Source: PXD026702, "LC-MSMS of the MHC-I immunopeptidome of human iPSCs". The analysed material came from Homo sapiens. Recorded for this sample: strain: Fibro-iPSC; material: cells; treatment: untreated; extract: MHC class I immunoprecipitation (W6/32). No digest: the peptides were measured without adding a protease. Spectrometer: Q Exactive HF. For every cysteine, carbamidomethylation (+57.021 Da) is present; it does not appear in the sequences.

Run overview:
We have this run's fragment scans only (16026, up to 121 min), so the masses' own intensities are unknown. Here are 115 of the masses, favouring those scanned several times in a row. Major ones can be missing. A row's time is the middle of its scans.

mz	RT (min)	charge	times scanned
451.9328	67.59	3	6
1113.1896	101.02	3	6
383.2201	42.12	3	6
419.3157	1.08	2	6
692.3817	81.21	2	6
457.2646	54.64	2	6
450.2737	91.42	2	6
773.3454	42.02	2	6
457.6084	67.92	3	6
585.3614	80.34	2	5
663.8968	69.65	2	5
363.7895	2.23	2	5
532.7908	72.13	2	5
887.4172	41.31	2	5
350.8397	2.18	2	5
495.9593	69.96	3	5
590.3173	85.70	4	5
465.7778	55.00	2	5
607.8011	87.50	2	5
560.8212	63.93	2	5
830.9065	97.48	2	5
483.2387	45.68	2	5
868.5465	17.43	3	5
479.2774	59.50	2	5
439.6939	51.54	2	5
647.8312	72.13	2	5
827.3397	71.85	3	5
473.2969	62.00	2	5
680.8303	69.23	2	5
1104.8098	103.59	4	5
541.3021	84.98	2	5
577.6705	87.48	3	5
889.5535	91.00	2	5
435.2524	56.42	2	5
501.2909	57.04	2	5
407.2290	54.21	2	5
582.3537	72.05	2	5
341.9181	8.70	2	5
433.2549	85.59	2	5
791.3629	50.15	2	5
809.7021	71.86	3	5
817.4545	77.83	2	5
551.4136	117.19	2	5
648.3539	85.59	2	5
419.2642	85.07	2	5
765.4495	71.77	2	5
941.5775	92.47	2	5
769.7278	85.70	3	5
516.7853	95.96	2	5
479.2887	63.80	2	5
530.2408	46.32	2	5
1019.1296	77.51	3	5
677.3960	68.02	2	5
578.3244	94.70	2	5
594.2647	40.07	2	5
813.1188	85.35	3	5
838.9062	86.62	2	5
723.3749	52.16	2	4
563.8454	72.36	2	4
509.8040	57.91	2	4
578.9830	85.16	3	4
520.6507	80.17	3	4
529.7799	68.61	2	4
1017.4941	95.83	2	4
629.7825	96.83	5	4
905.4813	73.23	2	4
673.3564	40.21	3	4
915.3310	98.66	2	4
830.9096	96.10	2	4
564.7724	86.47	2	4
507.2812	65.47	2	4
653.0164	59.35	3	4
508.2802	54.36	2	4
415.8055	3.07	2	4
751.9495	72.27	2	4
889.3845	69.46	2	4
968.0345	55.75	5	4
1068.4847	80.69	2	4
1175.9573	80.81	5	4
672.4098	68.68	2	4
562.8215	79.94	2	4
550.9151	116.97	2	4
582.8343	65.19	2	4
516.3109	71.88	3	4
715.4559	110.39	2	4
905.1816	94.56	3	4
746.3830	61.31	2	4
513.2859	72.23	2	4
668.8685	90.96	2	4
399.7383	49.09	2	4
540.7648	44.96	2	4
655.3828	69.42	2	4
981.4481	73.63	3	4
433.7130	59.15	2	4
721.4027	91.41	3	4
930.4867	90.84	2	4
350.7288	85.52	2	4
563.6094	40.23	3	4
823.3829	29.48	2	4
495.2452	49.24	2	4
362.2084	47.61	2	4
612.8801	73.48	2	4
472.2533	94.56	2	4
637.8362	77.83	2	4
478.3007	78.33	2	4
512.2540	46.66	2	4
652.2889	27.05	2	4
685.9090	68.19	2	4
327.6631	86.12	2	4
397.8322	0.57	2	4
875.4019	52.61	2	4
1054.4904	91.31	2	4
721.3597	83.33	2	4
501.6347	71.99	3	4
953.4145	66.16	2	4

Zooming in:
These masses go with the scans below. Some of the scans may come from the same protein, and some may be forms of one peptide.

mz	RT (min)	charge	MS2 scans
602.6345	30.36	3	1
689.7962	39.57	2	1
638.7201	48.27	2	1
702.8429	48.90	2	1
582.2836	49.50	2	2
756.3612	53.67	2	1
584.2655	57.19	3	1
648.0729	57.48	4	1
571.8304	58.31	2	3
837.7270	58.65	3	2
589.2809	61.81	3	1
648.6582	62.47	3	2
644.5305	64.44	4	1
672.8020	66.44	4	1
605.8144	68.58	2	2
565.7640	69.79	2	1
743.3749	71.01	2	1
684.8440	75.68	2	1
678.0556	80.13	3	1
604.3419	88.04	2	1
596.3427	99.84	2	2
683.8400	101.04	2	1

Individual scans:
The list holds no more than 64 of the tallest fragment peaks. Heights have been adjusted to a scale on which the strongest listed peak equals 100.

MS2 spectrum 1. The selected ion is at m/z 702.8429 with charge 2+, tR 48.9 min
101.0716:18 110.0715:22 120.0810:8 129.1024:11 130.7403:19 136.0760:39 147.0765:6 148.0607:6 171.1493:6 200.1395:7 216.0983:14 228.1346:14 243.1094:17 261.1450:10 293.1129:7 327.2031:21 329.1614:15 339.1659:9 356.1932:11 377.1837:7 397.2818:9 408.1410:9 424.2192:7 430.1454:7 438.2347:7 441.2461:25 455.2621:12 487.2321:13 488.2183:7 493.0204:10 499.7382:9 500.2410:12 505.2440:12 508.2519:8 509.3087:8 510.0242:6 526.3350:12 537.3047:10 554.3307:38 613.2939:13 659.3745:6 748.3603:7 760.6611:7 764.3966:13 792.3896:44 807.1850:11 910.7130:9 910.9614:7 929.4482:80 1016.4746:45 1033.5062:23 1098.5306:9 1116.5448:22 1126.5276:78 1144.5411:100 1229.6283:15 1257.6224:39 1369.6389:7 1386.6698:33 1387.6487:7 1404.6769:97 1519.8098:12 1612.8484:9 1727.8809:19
Proposed peptide: (+42.01)-TDRYTIHSQLE (0.99)
Fragment annotation: imm(Q) at 101.0716 | imm(H) at 110.0715 | imm(Y) at 136.0760 | y1 at 148.0607 | internal SQ at 216.0983 | y2 at 261.1450 | y8-NH3++ at 487.2321 | b8-H2O++ at 499.7382 | y5 at 613.2939 | a6 at 764.3966 | b6 at 792.3896 | b7 at 929.4482 | b8 at 1016.4746 | a9 at 1116.5448 | b9-H2O at 1126.5276 | b9 at 1144.5411 | a10 at 1229.6283 | b10 at 1257.6224 | precursor at 1404.6769

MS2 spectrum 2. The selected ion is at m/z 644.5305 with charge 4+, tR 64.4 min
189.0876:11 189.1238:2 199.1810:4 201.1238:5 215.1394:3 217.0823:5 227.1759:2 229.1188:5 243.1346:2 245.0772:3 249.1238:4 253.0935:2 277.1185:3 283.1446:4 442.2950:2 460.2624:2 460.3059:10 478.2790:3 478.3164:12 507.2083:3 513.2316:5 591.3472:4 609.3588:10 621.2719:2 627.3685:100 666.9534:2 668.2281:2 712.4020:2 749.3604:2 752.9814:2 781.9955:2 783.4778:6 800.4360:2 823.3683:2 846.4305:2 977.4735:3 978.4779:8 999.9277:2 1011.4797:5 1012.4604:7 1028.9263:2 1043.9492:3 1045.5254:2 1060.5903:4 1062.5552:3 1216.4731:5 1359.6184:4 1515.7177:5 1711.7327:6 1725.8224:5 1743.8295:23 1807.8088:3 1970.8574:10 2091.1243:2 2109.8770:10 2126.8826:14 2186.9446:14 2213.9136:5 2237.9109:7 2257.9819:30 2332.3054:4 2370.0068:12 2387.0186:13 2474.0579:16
Proposed peptide: TSEATDYGRQLHDDYFYHDEL (0.90)
Fragment annotation: b2 at 189.0876 | y2-H2O at 243.1346 | y4 at 513.2316 | y6 at 823.3683 | y9 at 1216.4731 | b12 at 1359.6184 | y14 at 1807.8088 | y15 at 1970.8574 | y17 at 2186.9446 | y18 at 2257.9819 | y19-NH3 at 2370.0068 | y19 at 2387.0186 | y20 at 2474.0579

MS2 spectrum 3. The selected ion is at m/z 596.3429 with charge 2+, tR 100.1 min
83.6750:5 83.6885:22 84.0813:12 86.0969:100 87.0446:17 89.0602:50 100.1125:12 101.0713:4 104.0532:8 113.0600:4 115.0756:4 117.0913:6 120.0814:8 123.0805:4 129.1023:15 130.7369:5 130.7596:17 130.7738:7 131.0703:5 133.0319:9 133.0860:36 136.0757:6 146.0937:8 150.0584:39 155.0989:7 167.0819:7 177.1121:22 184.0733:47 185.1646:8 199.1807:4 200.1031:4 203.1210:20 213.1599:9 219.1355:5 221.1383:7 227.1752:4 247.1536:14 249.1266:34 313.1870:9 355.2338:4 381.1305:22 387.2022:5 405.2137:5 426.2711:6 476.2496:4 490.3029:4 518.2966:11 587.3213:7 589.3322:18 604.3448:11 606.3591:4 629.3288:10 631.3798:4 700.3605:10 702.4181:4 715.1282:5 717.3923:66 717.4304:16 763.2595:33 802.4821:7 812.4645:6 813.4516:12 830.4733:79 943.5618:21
Proposed peptide: (+42.01)-AKYLAQIIVM (0.99)
Fragment annotation: imm(K-NH3) at 84.0813 | imm(L/I) at 86.0969 | imm(Q) at 101.0713 | imm(M) at 104.0532 | imm(Y) at 136.0757 | y1 at 150.0584 | internal IV-CO at 185.1646 | internal II-CO at 199.1807 | internal AQ at 200.1031 | internal IV at 213.1599 | internal II at 227.1752 | y2 at 249.1266 | internal LAQ at 313.1870 | internal QII at 355.2338 | b3-H2O at 387.2022 | b3 at 405.2137 | internal LAQI at 426.2711 | internal YLAQ at 476.2496 | a4 at 490.3029 | b4 at 518.2966 | b5 at 589.3322 | b6-NH3 at 700.3605 | b6 at 717.3923 | a7 at 802.4821 | b7-H2O at 812.4645 | b7-NH3 at 813.4516 | b7 at 830.4733 | b8 at 943.5618

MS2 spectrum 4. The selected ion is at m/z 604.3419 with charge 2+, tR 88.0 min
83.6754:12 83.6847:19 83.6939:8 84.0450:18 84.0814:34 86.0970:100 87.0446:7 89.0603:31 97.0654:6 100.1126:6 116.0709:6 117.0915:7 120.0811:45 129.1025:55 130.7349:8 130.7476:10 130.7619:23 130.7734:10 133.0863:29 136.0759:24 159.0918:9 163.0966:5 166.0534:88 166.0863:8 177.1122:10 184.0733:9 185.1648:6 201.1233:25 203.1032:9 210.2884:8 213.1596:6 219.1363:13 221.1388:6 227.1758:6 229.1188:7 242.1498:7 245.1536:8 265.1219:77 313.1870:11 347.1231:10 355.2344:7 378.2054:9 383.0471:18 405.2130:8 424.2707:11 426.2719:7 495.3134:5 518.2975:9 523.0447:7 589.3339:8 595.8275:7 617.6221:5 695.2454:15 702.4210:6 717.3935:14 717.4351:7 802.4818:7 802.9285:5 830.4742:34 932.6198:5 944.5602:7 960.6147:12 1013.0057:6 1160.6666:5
Relative to scan 3, this peptide measures about 16.00 Da heavier. Recurring here: that scan's b3, b4, b5, b6 and b7. Shifted by that mass: scan 3's y1 to 166.0534, y2 to 265.1219.
Proposed peptide: (+42.01)-AKYLAQIIVM(+15.99) (0.99)
Fragment annotation: imm(Q-NH3) at 84.0450 | imm(K-NH3) at 84.0814 | imm(L/I) at 86.0970 | imm(Y) at 136.0759 | y1 at 166.0534 | y2-CH4SO at 201.1233 | b2 at 242.1498 | y2 at 265.1219 | internal LAQ at 313.1870 | internal QII at 355.2344 | y3 at 378.2054 | b3 at 405.2130 | internal LAQI at 426.2719 | b4 at 518.2975 | b5 at 589.3339 | precursor-NH3++ at 595.8275 | b6 at 717.3935 | a7 at 802.4818 | b7 at 830.4742

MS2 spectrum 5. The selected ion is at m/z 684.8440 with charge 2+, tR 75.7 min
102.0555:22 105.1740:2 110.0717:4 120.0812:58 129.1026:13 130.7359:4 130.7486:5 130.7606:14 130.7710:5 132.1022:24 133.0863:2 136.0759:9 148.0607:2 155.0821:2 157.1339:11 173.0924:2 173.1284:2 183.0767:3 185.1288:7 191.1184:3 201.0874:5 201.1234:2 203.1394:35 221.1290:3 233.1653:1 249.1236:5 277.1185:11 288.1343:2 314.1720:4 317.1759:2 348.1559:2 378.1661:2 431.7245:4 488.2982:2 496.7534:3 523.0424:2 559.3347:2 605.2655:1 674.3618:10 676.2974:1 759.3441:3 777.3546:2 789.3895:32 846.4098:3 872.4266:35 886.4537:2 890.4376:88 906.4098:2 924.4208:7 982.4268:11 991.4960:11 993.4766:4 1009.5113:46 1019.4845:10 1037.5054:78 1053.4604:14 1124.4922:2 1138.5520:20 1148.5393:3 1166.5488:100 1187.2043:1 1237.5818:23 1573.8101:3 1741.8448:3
Proposed peptide: LAFRADDTFEAL (0.90); alternatively LARFADDTFEAL (0.10)
Fragment annotation for the first candidate: imm(E) at 102.0555 | imm(F) at 120.0812 | y1 at 132.1022 | a2 at 157.1339 | internal EA-CO at 173.0924 | internal EA-H2O at 183.0767 | b2 at 185.1288 | internal EA at 201.0874 | y2 at 203.1394 | internal TF-CO at 221.1290 | internal TF at 249.1236 | internal FE at 277.1185 | y3-H2O at 314.1720 | internal FEA at 348.1559 | internal TFE at 378.1661 | b4 at 488.2982 | b5 at 559.3347 | b6 at 674.3618 | b7 at 789.3895 | b8-H2O at 872.4266 | b8 at 890.4376 | a9 at 1009.5113 | b9 at 1037.5054 | a10 at 1138.5520 | b10-H2O at 1148.5393 | b10 at 1166.5488 | b11 at 1237.5818

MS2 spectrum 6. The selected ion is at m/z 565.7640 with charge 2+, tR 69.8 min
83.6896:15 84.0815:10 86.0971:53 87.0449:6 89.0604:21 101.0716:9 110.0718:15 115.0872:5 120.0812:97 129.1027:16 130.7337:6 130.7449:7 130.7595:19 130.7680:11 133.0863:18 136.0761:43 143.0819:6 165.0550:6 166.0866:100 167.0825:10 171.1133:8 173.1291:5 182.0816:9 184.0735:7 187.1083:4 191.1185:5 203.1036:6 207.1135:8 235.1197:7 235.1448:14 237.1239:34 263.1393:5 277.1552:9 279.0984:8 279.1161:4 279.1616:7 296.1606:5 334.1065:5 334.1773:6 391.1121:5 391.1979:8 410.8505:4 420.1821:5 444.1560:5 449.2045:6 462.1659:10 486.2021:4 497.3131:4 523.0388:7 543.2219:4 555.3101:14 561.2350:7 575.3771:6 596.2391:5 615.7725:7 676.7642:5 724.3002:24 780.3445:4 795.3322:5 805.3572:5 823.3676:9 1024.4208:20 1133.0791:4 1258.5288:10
Proposed peptide: YVQSMDVAAF (0.99)
Fragment annotation: imm(Q) at 101.0716 | internal AA-CO at 115.0872 | imm(F) at 120.0812 | imm(Y) at 136.0761 | internal AA at 143.0819 | y1 at 166.0866 | internal VA at 171.1133 | a2 at 235.1448 | y2 at 237.1239 | b2 at 263.1393 | internal SMD at 334.1065 | b3 at 391.1979 | internal QSMD at 462.1659 | b6 at 724.3002 | b7-H2O at 805.3572 | b7 at 823.3676

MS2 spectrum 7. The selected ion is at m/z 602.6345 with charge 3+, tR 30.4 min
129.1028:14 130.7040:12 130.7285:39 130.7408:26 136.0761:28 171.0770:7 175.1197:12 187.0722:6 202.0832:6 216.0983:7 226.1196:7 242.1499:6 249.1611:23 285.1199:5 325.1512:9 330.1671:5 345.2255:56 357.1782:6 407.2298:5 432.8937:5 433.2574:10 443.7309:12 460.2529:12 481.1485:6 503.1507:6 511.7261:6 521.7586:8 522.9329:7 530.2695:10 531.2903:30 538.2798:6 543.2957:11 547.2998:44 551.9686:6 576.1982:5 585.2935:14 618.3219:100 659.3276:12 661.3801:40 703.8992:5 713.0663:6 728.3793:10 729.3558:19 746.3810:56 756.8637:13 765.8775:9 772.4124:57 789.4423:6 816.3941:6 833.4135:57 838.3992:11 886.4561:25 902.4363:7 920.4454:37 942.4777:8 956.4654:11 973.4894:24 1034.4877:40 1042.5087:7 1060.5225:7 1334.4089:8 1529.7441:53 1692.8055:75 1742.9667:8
Proposed peptide: IYRNPQNSSQSADGLR (0.99)
Fragment annotation: imm(Y) at 136.0761 | y1 at 175.1197 | internal AD at 187.0722 | internal NS at 202.0832 | internal SQ at 216.0983 | internal PQ at 226.1196 | a2 at 249.1611 | y3 at 345.2255 | internal ADGL at 357.1782 | b3 at 433.2574 | b7++ at 443.7309 | y4 at 460.2529 | b9-H2O++ at 521.7586 | b4-NH3 at 530.2695 | y5 at 531.2903 | b4 at 547.2998 | y6 at 618.3219 | y7-NH3 at 729.3558 | y7 at 746.3810 | y14-NH3++ at 756.8637 | b6 at 772.4124 | b15++ at 816.3941 | y8 at 833.4135 | y15-NH3++ at 838.3992 | b7 at 886.4561 | y9-H2O at 902.4363 | y9 at 920.4454 | b8-NH3 at 956.4654 | b8 at 973.4894 | y10 at 1034.4877 | b9-H2O at 1042.5087 | b9 at 1060.5225 | y14 at 1529.7441 | y15 at 1692.8055

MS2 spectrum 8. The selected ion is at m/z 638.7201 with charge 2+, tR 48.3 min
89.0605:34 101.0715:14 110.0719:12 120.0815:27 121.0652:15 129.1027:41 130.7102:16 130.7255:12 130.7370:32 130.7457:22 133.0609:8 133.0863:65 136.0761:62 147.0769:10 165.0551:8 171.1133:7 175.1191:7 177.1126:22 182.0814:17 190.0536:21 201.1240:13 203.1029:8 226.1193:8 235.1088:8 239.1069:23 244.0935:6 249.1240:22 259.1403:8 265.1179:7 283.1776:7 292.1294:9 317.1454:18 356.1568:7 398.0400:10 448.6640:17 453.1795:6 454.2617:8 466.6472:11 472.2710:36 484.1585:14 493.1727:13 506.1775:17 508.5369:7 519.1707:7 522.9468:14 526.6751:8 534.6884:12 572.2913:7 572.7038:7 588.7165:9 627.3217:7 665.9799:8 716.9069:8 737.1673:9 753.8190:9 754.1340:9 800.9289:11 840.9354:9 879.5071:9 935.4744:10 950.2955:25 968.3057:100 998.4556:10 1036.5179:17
Proposed peptide: no confident match

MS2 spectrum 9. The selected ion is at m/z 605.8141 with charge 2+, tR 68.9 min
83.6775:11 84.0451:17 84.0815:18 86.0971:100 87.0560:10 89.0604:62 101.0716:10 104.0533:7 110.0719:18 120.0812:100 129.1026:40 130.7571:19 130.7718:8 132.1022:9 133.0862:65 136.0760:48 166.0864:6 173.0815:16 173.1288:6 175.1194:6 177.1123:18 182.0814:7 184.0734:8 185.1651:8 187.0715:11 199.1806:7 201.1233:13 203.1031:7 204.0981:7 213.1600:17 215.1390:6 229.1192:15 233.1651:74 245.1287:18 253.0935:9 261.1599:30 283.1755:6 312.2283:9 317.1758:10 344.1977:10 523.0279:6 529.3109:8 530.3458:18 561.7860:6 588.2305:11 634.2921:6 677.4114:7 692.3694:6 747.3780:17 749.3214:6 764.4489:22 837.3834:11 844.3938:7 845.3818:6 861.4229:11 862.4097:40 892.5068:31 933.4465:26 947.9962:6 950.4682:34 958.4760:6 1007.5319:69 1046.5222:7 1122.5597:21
Proposed peptide: FLLRFSQDNA (0.99)
Fragment annotation: imm(Q-NH3) at 84.0451 | imm(L/I) at 86.0971 | imm(N) at 87.0560 | imm(Q) at 101.0716 | imm(F) at 120.0812 | y2-NH3 at 187.0715 | y2 at 204.0981 | a2 at 233.1651 | b2 at 261.1599 | b4 at 530.3458 | b5 at 677.4114 | b6 at 764.4489 | y7 at 837.3834 | b7 at 892.5068 | y8-NH3 at 933.4465 | y8 at 950.4682 | b8 at 1007.5319 | y9-NH3 at 1046.5222

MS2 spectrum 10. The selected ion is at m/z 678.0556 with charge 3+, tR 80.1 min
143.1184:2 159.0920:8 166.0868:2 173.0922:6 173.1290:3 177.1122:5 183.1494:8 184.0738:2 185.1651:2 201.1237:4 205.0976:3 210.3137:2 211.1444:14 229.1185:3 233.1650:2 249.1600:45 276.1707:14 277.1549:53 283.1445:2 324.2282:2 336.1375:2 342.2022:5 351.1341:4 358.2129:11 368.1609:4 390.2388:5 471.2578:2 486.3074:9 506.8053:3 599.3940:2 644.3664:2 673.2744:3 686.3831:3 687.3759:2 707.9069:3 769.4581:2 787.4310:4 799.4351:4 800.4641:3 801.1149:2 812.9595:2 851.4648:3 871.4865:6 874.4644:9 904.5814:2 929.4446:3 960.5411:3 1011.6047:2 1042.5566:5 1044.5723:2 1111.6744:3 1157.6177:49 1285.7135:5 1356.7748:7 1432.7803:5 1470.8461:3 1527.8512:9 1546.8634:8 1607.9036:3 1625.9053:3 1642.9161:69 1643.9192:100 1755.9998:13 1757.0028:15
Proposed peptide: LYLPLFKPSVSTSKAIGGGP (0.99)
Fragment annotation: y2 at 173.0922 | internal LP-CO at 183.1494 | internal LP at 211.1444 | a2 at 249.1600 | internal FK at 276.1707 | b2 at 277.1549 | internal LPL at 324.2282 | internal PLF at 358.2129 | b3 at 390.2388 | y6 at 471.2578 | internal PLFK at 486.3074 | y8 at 686.3831 | y9 at 787.4310 | y17-H2O++ at 812.9595 | y10 at 874.4644 | y12-H2O at 1042.5566 | y13 at 1157.6177 | y14 at 1285.7135 | y15 at 1432.7803 | y16-H2O at 1527.8512 | y17-NH3 at 1625.9053 | y17 at 1642.9161 | y17 13C at 1643.9192 | y18 at 1755.9998 | y18 13C at 1757.0028

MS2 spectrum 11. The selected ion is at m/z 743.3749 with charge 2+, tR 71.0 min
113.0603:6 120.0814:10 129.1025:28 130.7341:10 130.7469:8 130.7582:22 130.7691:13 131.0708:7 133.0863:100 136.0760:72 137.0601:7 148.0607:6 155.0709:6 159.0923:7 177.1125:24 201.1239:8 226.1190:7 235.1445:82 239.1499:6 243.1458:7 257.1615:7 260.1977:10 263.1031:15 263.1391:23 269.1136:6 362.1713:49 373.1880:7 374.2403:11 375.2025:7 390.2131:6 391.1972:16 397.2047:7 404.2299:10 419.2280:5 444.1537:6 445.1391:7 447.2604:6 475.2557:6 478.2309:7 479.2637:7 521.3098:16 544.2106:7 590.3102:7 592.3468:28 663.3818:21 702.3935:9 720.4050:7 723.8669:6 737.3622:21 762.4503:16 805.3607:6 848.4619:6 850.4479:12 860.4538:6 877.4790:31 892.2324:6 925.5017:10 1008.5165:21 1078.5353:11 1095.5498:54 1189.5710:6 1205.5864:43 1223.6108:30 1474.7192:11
Relative to scan 6, this peptide measures about 355.22 Da heavier. Shared peaks include that scan's b2 and b3. Moved by the same mass: that scan's y1 to 521.3098 (y4 here), y2 to 592.3468 (y5 here).
Proposed peptide: YVQSMDVAAFNKI (0.99)
Fragment annotation: imm(F) at 120.0814 | imm(Y) at 136.0760 | a2 at 235.1445 | internal NK at 243.1458 | y2 at 260.1977 | b2 at 263.1391 | b3-H2O at 373.1880 | y3 at 374.2403 | internal FNK at 390.2131 | b3 at 391.1972 | b4 at 478.2309 | y4 at 521.3098 | y5 at 592.3468 | y6 at 663.3818 | y7 at 762.4503 | b7-H2O at 805.3607 | y8-NH3 at 860.4538 | y8 at 877.4790 | y9 at 1008.5165 | y10-NH3 at 1078.5353 | y10 at 1095.5498 | y11-H2O at 1205.5864 | y11 at 1223.6108

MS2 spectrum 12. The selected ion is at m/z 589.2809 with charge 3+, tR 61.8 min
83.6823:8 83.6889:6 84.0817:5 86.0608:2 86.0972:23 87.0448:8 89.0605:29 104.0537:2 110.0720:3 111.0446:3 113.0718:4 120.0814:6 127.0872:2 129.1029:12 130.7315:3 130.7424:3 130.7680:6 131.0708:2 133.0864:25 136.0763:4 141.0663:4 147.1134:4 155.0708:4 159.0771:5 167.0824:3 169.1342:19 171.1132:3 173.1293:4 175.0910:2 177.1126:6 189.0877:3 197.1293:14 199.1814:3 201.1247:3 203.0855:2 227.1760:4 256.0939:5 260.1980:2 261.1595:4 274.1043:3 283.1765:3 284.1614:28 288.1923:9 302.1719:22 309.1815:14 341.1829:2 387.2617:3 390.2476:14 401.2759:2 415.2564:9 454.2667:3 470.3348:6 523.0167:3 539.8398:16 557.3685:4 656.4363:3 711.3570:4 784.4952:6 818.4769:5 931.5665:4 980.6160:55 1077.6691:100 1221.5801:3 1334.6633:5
Proposed peptide: GTDASLDEELDRVKMS (0.90)
Fragment annotation: imm(K-NH3) at 84.0817 | imm(L/I) at 86.0972 | imm(M) at 104.0537 | b2-H2O at 141.0663 | b2 at 159.0771 | b3-H2O at 256.0939 | b3 at 274.1043 | y5-NH3++ at 302.1719 | y12++ at 711.3570 | y10 at 1221.5801 | y11 at 1334.6633

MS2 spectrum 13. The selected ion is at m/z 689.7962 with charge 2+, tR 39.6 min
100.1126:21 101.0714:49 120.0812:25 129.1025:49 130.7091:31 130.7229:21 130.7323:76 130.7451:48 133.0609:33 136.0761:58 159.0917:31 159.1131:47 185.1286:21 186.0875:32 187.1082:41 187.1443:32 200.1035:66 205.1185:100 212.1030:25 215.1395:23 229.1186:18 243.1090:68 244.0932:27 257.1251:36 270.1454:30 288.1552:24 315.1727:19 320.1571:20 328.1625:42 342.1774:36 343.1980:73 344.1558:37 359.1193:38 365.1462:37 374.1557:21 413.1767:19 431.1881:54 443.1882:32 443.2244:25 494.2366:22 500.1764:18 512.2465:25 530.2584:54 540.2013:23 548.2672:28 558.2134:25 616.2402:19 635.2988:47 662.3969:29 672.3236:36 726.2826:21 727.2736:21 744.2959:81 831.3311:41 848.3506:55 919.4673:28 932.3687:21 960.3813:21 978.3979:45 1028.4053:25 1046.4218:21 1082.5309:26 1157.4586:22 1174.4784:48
Proposed peptide: AQQDDWSTGGQVS (0.99)
Fragment annotation: imm(Q) at 101.0714 | imm(W) at 159.0917 | y2-H2O at 187.1082 | b2 at 200.1035 | y2 at 205.1185 | internal GGQ at 243.1090 | b3 at 328.1625 | internal GGQV at 342.1774 | internal TGGQ at 344.1558 | internal QDD at 359.1193 | b4 at 443.1882 | y6-H2O at 530.2584 | b5-H2O at 540.2013 | y6 at 548.2672 | b5 at 558.2134 | y7 at 635.2988 | b6-H2O at 726.2826 | b6-NH3 at 727.2736 | b6 at 744.2959 | b7 at 831.3311 | b8 at 932.3687 | b10-H2O at 1028.4053 | b10 at 1046.4218 | b11-NH3 at 1157.4586 | b11 at 1174.4784

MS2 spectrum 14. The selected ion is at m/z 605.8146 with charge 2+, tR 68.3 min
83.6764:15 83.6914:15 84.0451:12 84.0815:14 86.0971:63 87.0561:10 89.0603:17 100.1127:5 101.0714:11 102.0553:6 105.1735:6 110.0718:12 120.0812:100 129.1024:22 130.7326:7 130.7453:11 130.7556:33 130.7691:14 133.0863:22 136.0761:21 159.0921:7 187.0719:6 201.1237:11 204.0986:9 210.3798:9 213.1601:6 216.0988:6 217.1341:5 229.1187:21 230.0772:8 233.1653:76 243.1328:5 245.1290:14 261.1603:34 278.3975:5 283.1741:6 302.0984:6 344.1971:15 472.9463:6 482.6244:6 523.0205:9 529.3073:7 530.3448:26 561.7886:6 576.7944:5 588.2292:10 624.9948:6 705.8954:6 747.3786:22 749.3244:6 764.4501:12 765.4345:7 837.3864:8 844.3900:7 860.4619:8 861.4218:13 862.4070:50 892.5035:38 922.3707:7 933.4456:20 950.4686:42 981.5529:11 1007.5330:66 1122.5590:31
The same precursor as scan 9. The peaks in common include that scan's b2, b4, b6, b7, b8, y2, y7 and y8.
Proposed peptide: FLLRFSQDNA (0.99)
Fragment annotation: imm(Q-NH3) at 84.0451 | imm(L/I) at 86.0971 | imm(N) at 87.0561 | imm(Q) at 101.0714 | imm(F) at 120.0812 | y2-NH3 at 187.0719 | y2 at 204.0986 | internal SQ at 216.0988 | internal DN at 230.0772 | a2 at 233.1653 | b2 at 261.1603 | y3-NH3 at 302.0984 | b4 at 530.3448 | b6 at 764.4501 | y7 at 837.3864 | b7 at 892.5035 | y8-NH3 at 933.4456 | y8 at 950.4686 | b8 at 1007.5330

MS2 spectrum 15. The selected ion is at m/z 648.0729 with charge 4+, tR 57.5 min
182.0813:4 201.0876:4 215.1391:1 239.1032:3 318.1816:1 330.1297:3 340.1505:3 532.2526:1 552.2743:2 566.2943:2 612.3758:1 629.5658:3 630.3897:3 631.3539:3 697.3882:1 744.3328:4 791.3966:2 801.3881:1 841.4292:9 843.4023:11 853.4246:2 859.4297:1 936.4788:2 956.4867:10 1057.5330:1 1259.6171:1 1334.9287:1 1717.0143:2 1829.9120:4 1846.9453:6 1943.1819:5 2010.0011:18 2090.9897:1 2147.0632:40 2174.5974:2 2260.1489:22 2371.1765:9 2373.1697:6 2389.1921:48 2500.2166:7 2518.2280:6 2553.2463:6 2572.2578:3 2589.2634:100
Proposed peptide: AEELHYPLGERRSDYDREALLG (0.90)
Fragment annotation: b2 at 201.0876 | b3 at 330.1297 | y8 at 936.4788 | y21++ at 1259.6171 | y16-NH3 at 1829.9120 | y16 at 1846.9453 | y17 at 2010.0011 | y18 at 2147.0632 | y19 at 2260.1489 | y20-H2O at 2371.1765 | y20 at 2389.1921 | y21-H2O at 2500.2166 | y21 at 2518.2280 | precursor at 2589.2634

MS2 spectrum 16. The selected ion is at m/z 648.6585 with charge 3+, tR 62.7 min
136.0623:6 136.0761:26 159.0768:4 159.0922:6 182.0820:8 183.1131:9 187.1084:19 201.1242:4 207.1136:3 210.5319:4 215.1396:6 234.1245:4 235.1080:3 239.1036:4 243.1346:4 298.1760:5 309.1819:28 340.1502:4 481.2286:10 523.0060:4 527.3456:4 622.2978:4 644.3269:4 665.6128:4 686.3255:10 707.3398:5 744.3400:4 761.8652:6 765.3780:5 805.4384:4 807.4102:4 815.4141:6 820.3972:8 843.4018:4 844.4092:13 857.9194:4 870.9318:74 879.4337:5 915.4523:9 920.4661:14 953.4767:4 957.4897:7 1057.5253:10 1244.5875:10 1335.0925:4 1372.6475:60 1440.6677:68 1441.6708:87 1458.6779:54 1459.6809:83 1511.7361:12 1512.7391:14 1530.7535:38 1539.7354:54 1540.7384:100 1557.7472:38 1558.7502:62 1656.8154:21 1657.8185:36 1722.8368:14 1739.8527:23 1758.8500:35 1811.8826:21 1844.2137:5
Proposed peptide: YRLWSVDHGEQSVVTAP (0.99)
Fragment annotation: imm(Y) at 136.0761 | imm(W) at 159.0922 | internal VT-H2O at 183.1131 | y2 at 187.1084 | internal VT at 201.1242 | b10++ at 622.2978 | b11++ at 686.3255 | b6 at 805.4384 | b14-NH3++ at 820.3972 | b15++ at 879.4337 | b7 at 920.4661 | b8 at 1057.5253 | b12-H2O at 1440.6677 | b12-H2O 13C at 1441.6708 | b12 at 1458.6779 | b12 13C at 1459.6809 | b13-H2O at 1539.7354 | b13-H2O 13C at 1540.7384 | b13 at 1557.7472 | b13 13C at 1558.7502 | b14 at 1656.8154 | b14 13C at 1657.8185 | b15-H2O at 1739.8527 | b16-NH3 at 1811.8826

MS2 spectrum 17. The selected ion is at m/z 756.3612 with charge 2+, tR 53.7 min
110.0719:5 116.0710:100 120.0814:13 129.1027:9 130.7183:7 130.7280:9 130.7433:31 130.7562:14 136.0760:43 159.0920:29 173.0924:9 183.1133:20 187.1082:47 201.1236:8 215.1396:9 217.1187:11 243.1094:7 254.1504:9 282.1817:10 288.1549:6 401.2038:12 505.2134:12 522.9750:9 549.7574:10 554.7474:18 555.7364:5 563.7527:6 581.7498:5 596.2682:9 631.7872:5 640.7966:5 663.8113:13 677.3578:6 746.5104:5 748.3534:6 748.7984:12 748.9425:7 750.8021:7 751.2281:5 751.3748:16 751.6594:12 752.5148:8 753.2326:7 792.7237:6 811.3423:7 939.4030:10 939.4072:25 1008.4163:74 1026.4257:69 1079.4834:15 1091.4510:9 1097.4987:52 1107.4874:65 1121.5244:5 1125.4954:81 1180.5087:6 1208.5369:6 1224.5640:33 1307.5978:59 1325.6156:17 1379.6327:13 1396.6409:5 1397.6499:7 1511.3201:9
Relative to scan 16, the neutral mass is about 432.25 Da lighter. The peaks in common include scan 16's y2. Moved by the same mass: scan 16's b12 to 1026.4257 (b9 here), b13 to 1125.4954 (b10 here), b14 to 1224.5640 (b11 here).
Proposed peptide: WSVDHGEQSVVTAP (0.98)
Fragment annotation: imm(H) at 110.0719 | y1 at 116.0710 | imm(W) at 159.0920 | internal TA at 173.0924 | internal VT-H2O at 183.1133 | y2 at 187.1082 | internal VT at 201.1236 | y3 at 288.1549 | b9-NH3++ at 505.2134 | b10-NH3++ at 554.7474 | b7 at 811.3423 | b8 at 939.4030 | b9-H2O at 1008.4163 | b9 at 1026.4257 | a10 at 1097.4987 | b10-H2O at 1107.4874 | y11-H2O at 1121.5244 | b10 at 1125.4954 | b11 at 1224.5640 | b12-H2O at 1307.5978 | b12 at 1325.6156 | b13-NH3 at 1379.6327 | b13 at 1396.6409 | b13 13C at 1397.6499

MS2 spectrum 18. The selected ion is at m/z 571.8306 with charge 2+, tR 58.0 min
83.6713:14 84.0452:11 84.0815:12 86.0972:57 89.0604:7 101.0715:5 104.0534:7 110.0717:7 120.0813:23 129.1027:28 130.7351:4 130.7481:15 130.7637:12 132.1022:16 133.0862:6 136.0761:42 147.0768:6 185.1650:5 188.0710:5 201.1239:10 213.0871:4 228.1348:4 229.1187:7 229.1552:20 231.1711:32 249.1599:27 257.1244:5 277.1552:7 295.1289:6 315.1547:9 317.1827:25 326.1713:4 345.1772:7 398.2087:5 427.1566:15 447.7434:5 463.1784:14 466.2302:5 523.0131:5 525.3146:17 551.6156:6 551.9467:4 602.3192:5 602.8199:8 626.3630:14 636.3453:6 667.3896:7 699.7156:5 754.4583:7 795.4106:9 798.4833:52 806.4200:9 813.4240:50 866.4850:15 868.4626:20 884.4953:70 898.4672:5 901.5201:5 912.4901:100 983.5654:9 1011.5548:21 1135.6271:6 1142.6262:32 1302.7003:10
Proposed peptide: SSGLPRNTVVL (0.90)
Fragment annotation: imm(L/I) at 86.0972 | y1 at 132.1022 | a2 at 147.0768 | y2 at 231.1711 | a4 at 317.1827 | b4 at 345.1772 | b8-H2O++ at 398.2087 | b9-H2O++ at 447.7434 | internal PRNTVV at 667.3896 | b8-H2O at 795.4106 | y7 at 798.4833 | b8 at 813.4240 | a9 at 884.4953 | b9 at 912.4901 | a10 at 983.5654 | b10 at 1011.5548

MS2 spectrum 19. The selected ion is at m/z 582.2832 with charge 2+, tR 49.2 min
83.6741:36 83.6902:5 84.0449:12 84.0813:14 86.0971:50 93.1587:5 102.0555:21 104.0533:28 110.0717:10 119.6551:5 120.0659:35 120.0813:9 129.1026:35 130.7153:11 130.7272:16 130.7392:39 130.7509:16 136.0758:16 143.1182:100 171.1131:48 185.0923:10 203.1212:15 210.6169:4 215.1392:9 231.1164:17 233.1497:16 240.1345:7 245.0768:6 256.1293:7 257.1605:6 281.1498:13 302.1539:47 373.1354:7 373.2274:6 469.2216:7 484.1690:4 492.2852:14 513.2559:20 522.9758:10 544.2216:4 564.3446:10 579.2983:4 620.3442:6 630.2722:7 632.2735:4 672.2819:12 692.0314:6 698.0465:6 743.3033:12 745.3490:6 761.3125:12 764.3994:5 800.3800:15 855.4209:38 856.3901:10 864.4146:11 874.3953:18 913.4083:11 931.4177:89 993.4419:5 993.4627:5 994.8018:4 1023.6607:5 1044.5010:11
Proposed peptide: GLEDEQKMLT (0.99)
Fragment annotation: imm(E-H2O) at 84.0449 | imm(K-NH3) at 84.0813 | imm(L/I) at 86.0971 | y1-H2O at 102.0555 | imm(M) at 104.0533 | y1 at 120.0659 | a2 at 143.1182 | b2 at 171.1131 | y2-H2O at 215.1392 | y2 at 233.1497 | internal ED at 245.0768 | internal QK at 257.1605 | internal DEQ at 373.1354 | internal KML at 373.2274 | y4 at 492.2852 | b5 at 544.2216 | y5 at 620.3442 | b6 at 672.2819 | b7 at 800.3800 | y7 at 864.4146 | b8-H2O at 913.4083 | b8 at 931.4177 | y8 at 993.4627 | b9 at 1044.5010

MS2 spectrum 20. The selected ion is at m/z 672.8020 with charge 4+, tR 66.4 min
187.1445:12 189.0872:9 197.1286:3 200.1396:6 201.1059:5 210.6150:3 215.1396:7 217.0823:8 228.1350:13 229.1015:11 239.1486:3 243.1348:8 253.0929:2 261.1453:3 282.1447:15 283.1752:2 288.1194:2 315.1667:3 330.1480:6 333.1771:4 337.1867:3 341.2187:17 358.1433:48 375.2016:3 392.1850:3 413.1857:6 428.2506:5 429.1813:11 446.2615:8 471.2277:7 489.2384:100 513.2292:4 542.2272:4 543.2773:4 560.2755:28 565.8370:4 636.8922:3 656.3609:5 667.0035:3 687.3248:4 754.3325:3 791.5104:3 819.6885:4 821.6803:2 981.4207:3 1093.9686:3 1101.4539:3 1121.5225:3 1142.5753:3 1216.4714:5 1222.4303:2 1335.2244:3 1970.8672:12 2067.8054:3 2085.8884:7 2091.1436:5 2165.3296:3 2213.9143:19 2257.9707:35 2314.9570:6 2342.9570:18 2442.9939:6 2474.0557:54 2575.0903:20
Relative to scan 2, the neutral mass is about 113.09 Da heavier. The peaks in common include scan 2's y4, y9, y15, y18 and y20.
Proposed peptide: LTSEATDYGRQLHDDYFYHDEL (0.90)
Fragment annotation: a2 at 187.1445 | b2-H2O at 197.1286 | b2 at 215.1396 | y2-H2O at 243.1348 | y2 at 261.1453 | internal SEA at 288.1194 | y4 at 513.2292 | y8-H2O++ at 542.2272 | y17++ at 1093.9686 | y8 at 1101.4539 | y9 at 1216.4714 | y15 at 1970.8672 | y16 at 2085.8884 | y18 at 2257.9707 | y20 at 2474.0557 | y21 at 2575.0903

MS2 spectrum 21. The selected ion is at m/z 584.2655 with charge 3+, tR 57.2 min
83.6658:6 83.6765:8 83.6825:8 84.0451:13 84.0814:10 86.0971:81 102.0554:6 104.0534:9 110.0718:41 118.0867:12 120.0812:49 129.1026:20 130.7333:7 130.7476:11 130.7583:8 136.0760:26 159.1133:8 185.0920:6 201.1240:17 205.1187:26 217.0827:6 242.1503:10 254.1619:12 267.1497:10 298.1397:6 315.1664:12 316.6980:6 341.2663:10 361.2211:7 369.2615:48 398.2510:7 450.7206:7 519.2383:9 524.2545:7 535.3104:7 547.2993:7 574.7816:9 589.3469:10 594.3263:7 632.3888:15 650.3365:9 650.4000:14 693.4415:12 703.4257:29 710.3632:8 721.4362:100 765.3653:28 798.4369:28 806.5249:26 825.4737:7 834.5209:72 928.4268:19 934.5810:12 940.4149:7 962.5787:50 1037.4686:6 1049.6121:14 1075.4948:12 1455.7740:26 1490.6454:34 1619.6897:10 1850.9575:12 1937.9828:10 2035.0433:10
Proposed peptide: RQLHDDYFYHDEL (0.99)
Fragment annotation: imm(E-H2O) at 84.0451 | imm(L/I) at 86.0971 | imm(E) at 102.0554 | imm(H) at 110.0718 | imm(F) at 120.0812 | imm(Y) at 136.0760 | b3 at 398.2510 | b4 at 535.3104 | b5 at 650.3365 | b6 at 765.3653 | b7 at 928.4268 | b8 at 1075.4948 | b11 at 1490.6454 | b12 at 1619.6897

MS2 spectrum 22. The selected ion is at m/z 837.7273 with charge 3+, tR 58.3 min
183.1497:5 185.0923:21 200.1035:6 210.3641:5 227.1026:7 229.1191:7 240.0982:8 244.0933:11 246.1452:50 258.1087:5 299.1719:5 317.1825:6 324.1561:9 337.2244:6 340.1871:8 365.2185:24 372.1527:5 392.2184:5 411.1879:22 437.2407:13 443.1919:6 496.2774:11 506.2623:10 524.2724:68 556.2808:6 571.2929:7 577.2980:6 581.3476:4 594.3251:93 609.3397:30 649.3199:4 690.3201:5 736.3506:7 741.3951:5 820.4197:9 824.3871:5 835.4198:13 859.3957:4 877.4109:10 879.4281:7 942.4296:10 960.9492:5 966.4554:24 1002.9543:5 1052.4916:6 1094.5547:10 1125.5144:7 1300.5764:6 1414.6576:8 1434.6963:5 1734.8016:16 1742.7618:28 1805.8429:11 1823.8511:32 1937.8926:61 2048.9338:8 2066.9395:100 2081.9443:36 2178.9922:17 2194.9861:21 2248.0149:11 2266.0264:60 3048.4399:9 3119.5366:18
Proposed peptide: SPPELPDVMKPQDSGSSANEQAVQ (0.99)
Fragment annotation: b2 at 185.0923 | internal QA at 200.1035 | internal PE at 227.1026 | y2-NH3 at 229.1191 | internal EQ-H2O at 240.0982 | internal QD at 244.0933 | y2 at 246.1452 | internal EQ at 258.1087 | y3-H2O at 299.1719 | y3 at 317.1825 | internal PPE at 324.1561 | internal PEL at 340.1871 | internal NEQ at 372.1527 | b4 at 411.1879 | internal PPEL at 437.2407 | internal ANEQ at 443.1919 | a5 at 496.2774 | b5-H2O at 506.2623 | b5 at 524.2724 | internal PDVMK at 571.2929 | internal PPELPD at 649.3199 | b7 at 736.3506 | b16-H2O++ at 824.3871 | b8 at 835.4198 | b9 at 966.4554 | b10 at 1094.5547 | b13 at 1434.6963 | b17-H2O at 1734.8016 | b18-H2O at 1805.8429 | b18 at 1823.8511 | b19 at 1937.8926 | b20-H2O at 2048.9338 | b20 at 2066.9395 | b21 at 2194.9861 | b22-H2O at 2248.0149 | b22 at 2266.0264

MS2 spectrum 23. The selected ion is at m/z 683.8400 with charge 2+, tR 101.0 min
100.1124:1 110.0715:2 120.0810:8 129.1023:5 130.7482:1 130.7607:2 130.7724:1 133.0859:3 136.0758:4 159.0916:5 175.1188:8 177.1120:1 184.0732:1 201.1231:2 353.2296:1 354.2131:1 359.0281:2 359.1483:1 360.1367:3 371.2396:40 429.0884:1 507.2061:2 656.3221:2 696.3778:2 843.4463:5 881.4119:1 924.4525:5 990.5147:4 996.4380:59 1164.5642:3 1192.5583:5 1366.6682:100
Proposed peptide: (+42.01)-MWFFARDPVR (0.99)
Fragment annotation: imm(F) at 120.0810 | imm(W) at 159.0916 | y1 at 175.1188 | y3-H2O at 353.2296 | y3-NH3 at 354.2131 | b2 at 360.1367 | y3 at 371.2396 | b3 at 507.2061 | y6-NH3 at 696.3778 | y7-NH3 at 843.4463 | b6 at 881.4119 | y8-NH3 at 990.5147 | b7 at 996.4380 | a9 at 1164.5642 | b9 at 1192.5583 | precursor at 1366.6682

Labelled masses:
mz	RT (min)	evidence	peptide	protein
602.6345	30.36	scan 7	IYRNPQNSSQSADGLR	U2AF1
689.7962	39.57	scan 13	AQQDDWSTGGQVS	SCYL1
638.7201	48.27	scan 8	unknown	-
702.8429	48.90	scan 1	(+42.01)-TDRYTIHSQLE	SF3B5
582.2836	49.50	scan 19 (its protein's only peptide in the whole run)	GLEDEQKMLT	UQCRHL (or a close relative) (rests on one peptide)
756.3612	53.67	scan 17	WSVDHGEQSVVTAP	TAB1
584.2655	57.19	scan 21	RQLHDDYFYHDEL	RCN2
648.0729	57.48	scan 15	AEELHYPLGERRSDYDREALLG	RCN2
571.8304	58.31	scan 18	SSGLPRNTVVL	STOML2
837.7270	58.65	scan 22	SPPELPDVMKPQDSGSSANEQAVQ	ELOB
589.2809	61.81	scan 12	GTDASLDEELDRVKMS	STOML2
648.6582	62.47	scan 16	YRLWSVDHGEQSVVTAP	TAB1
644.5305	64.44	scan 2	TSEATDYGRQLHDDYFYHDEL	RCN2
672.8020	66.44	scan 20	LTSEATDYGRQLHDDYFYHDEL	RCN2
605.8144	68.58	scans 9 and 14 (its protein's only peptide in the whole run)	FLLRFSQDNA	LAP3 (rests on one peptide)
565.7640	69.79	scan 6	YVQSMDVAAF	EEF1B2
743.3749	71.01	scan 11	YVQSMDVAAFNKI	EEF1B2
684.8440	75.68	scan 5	LAFRADDTFEAL	ELOB
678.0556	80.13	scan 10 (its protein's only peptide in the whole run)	LYLPLFKPSVSTSKAIGGGP	SLC25A13 (rests on one peptide)
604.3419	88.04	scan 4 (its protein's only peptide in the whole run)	(+42.01)-AKYLAQIIVM(+15.99)	PAM16 (rests on one peptide)
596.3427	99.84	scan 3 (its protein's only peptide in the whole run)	(+42.01)-AKYLAQIIVM	PAM16 (rests on one peptide)
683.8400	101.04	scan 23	(+42.01)-MWFFARDPVR	SCYL1

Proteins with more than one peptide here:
- Scans 2, 15, 20 and 21: 4 peptides of Reticulocalbin-2 (RCN2, Q14257). These scans cover residues 25-46 and 296-317 of its 317 residues.
- Scans 5 and 22: 2 peptides of Elongin-B (ELOB, Q15370). These scans cover residues 77-88 and 95-118 of its 118 residues.
- Scans 6 and 11: 2 peptides of Elongation factor 1-beta (EEF1B2, P24534). These scans cover residues 213-225 of its 225 residues.
- Scans 12 and 18: 2 peptides of Stomatin-like protein 2, mitochondrial (STOML2, Q9UJZ1). These scans cover residues 29-39 and 341-356 of its 356 residues.
- Scans 13 and 23: 2 peptides of N-terminal kinase-like protein (SCYL1, Q96KG9). These scans cover residues 1-10 and 661-673 of its 808 residues.
- Scans 16 and 17: 2 peptides of TGF-beta-activated kinase 1 and MAP3K7-binding protein 1 (TAB1, Q15750). These scans cover residues 488-504 of its 504 residues.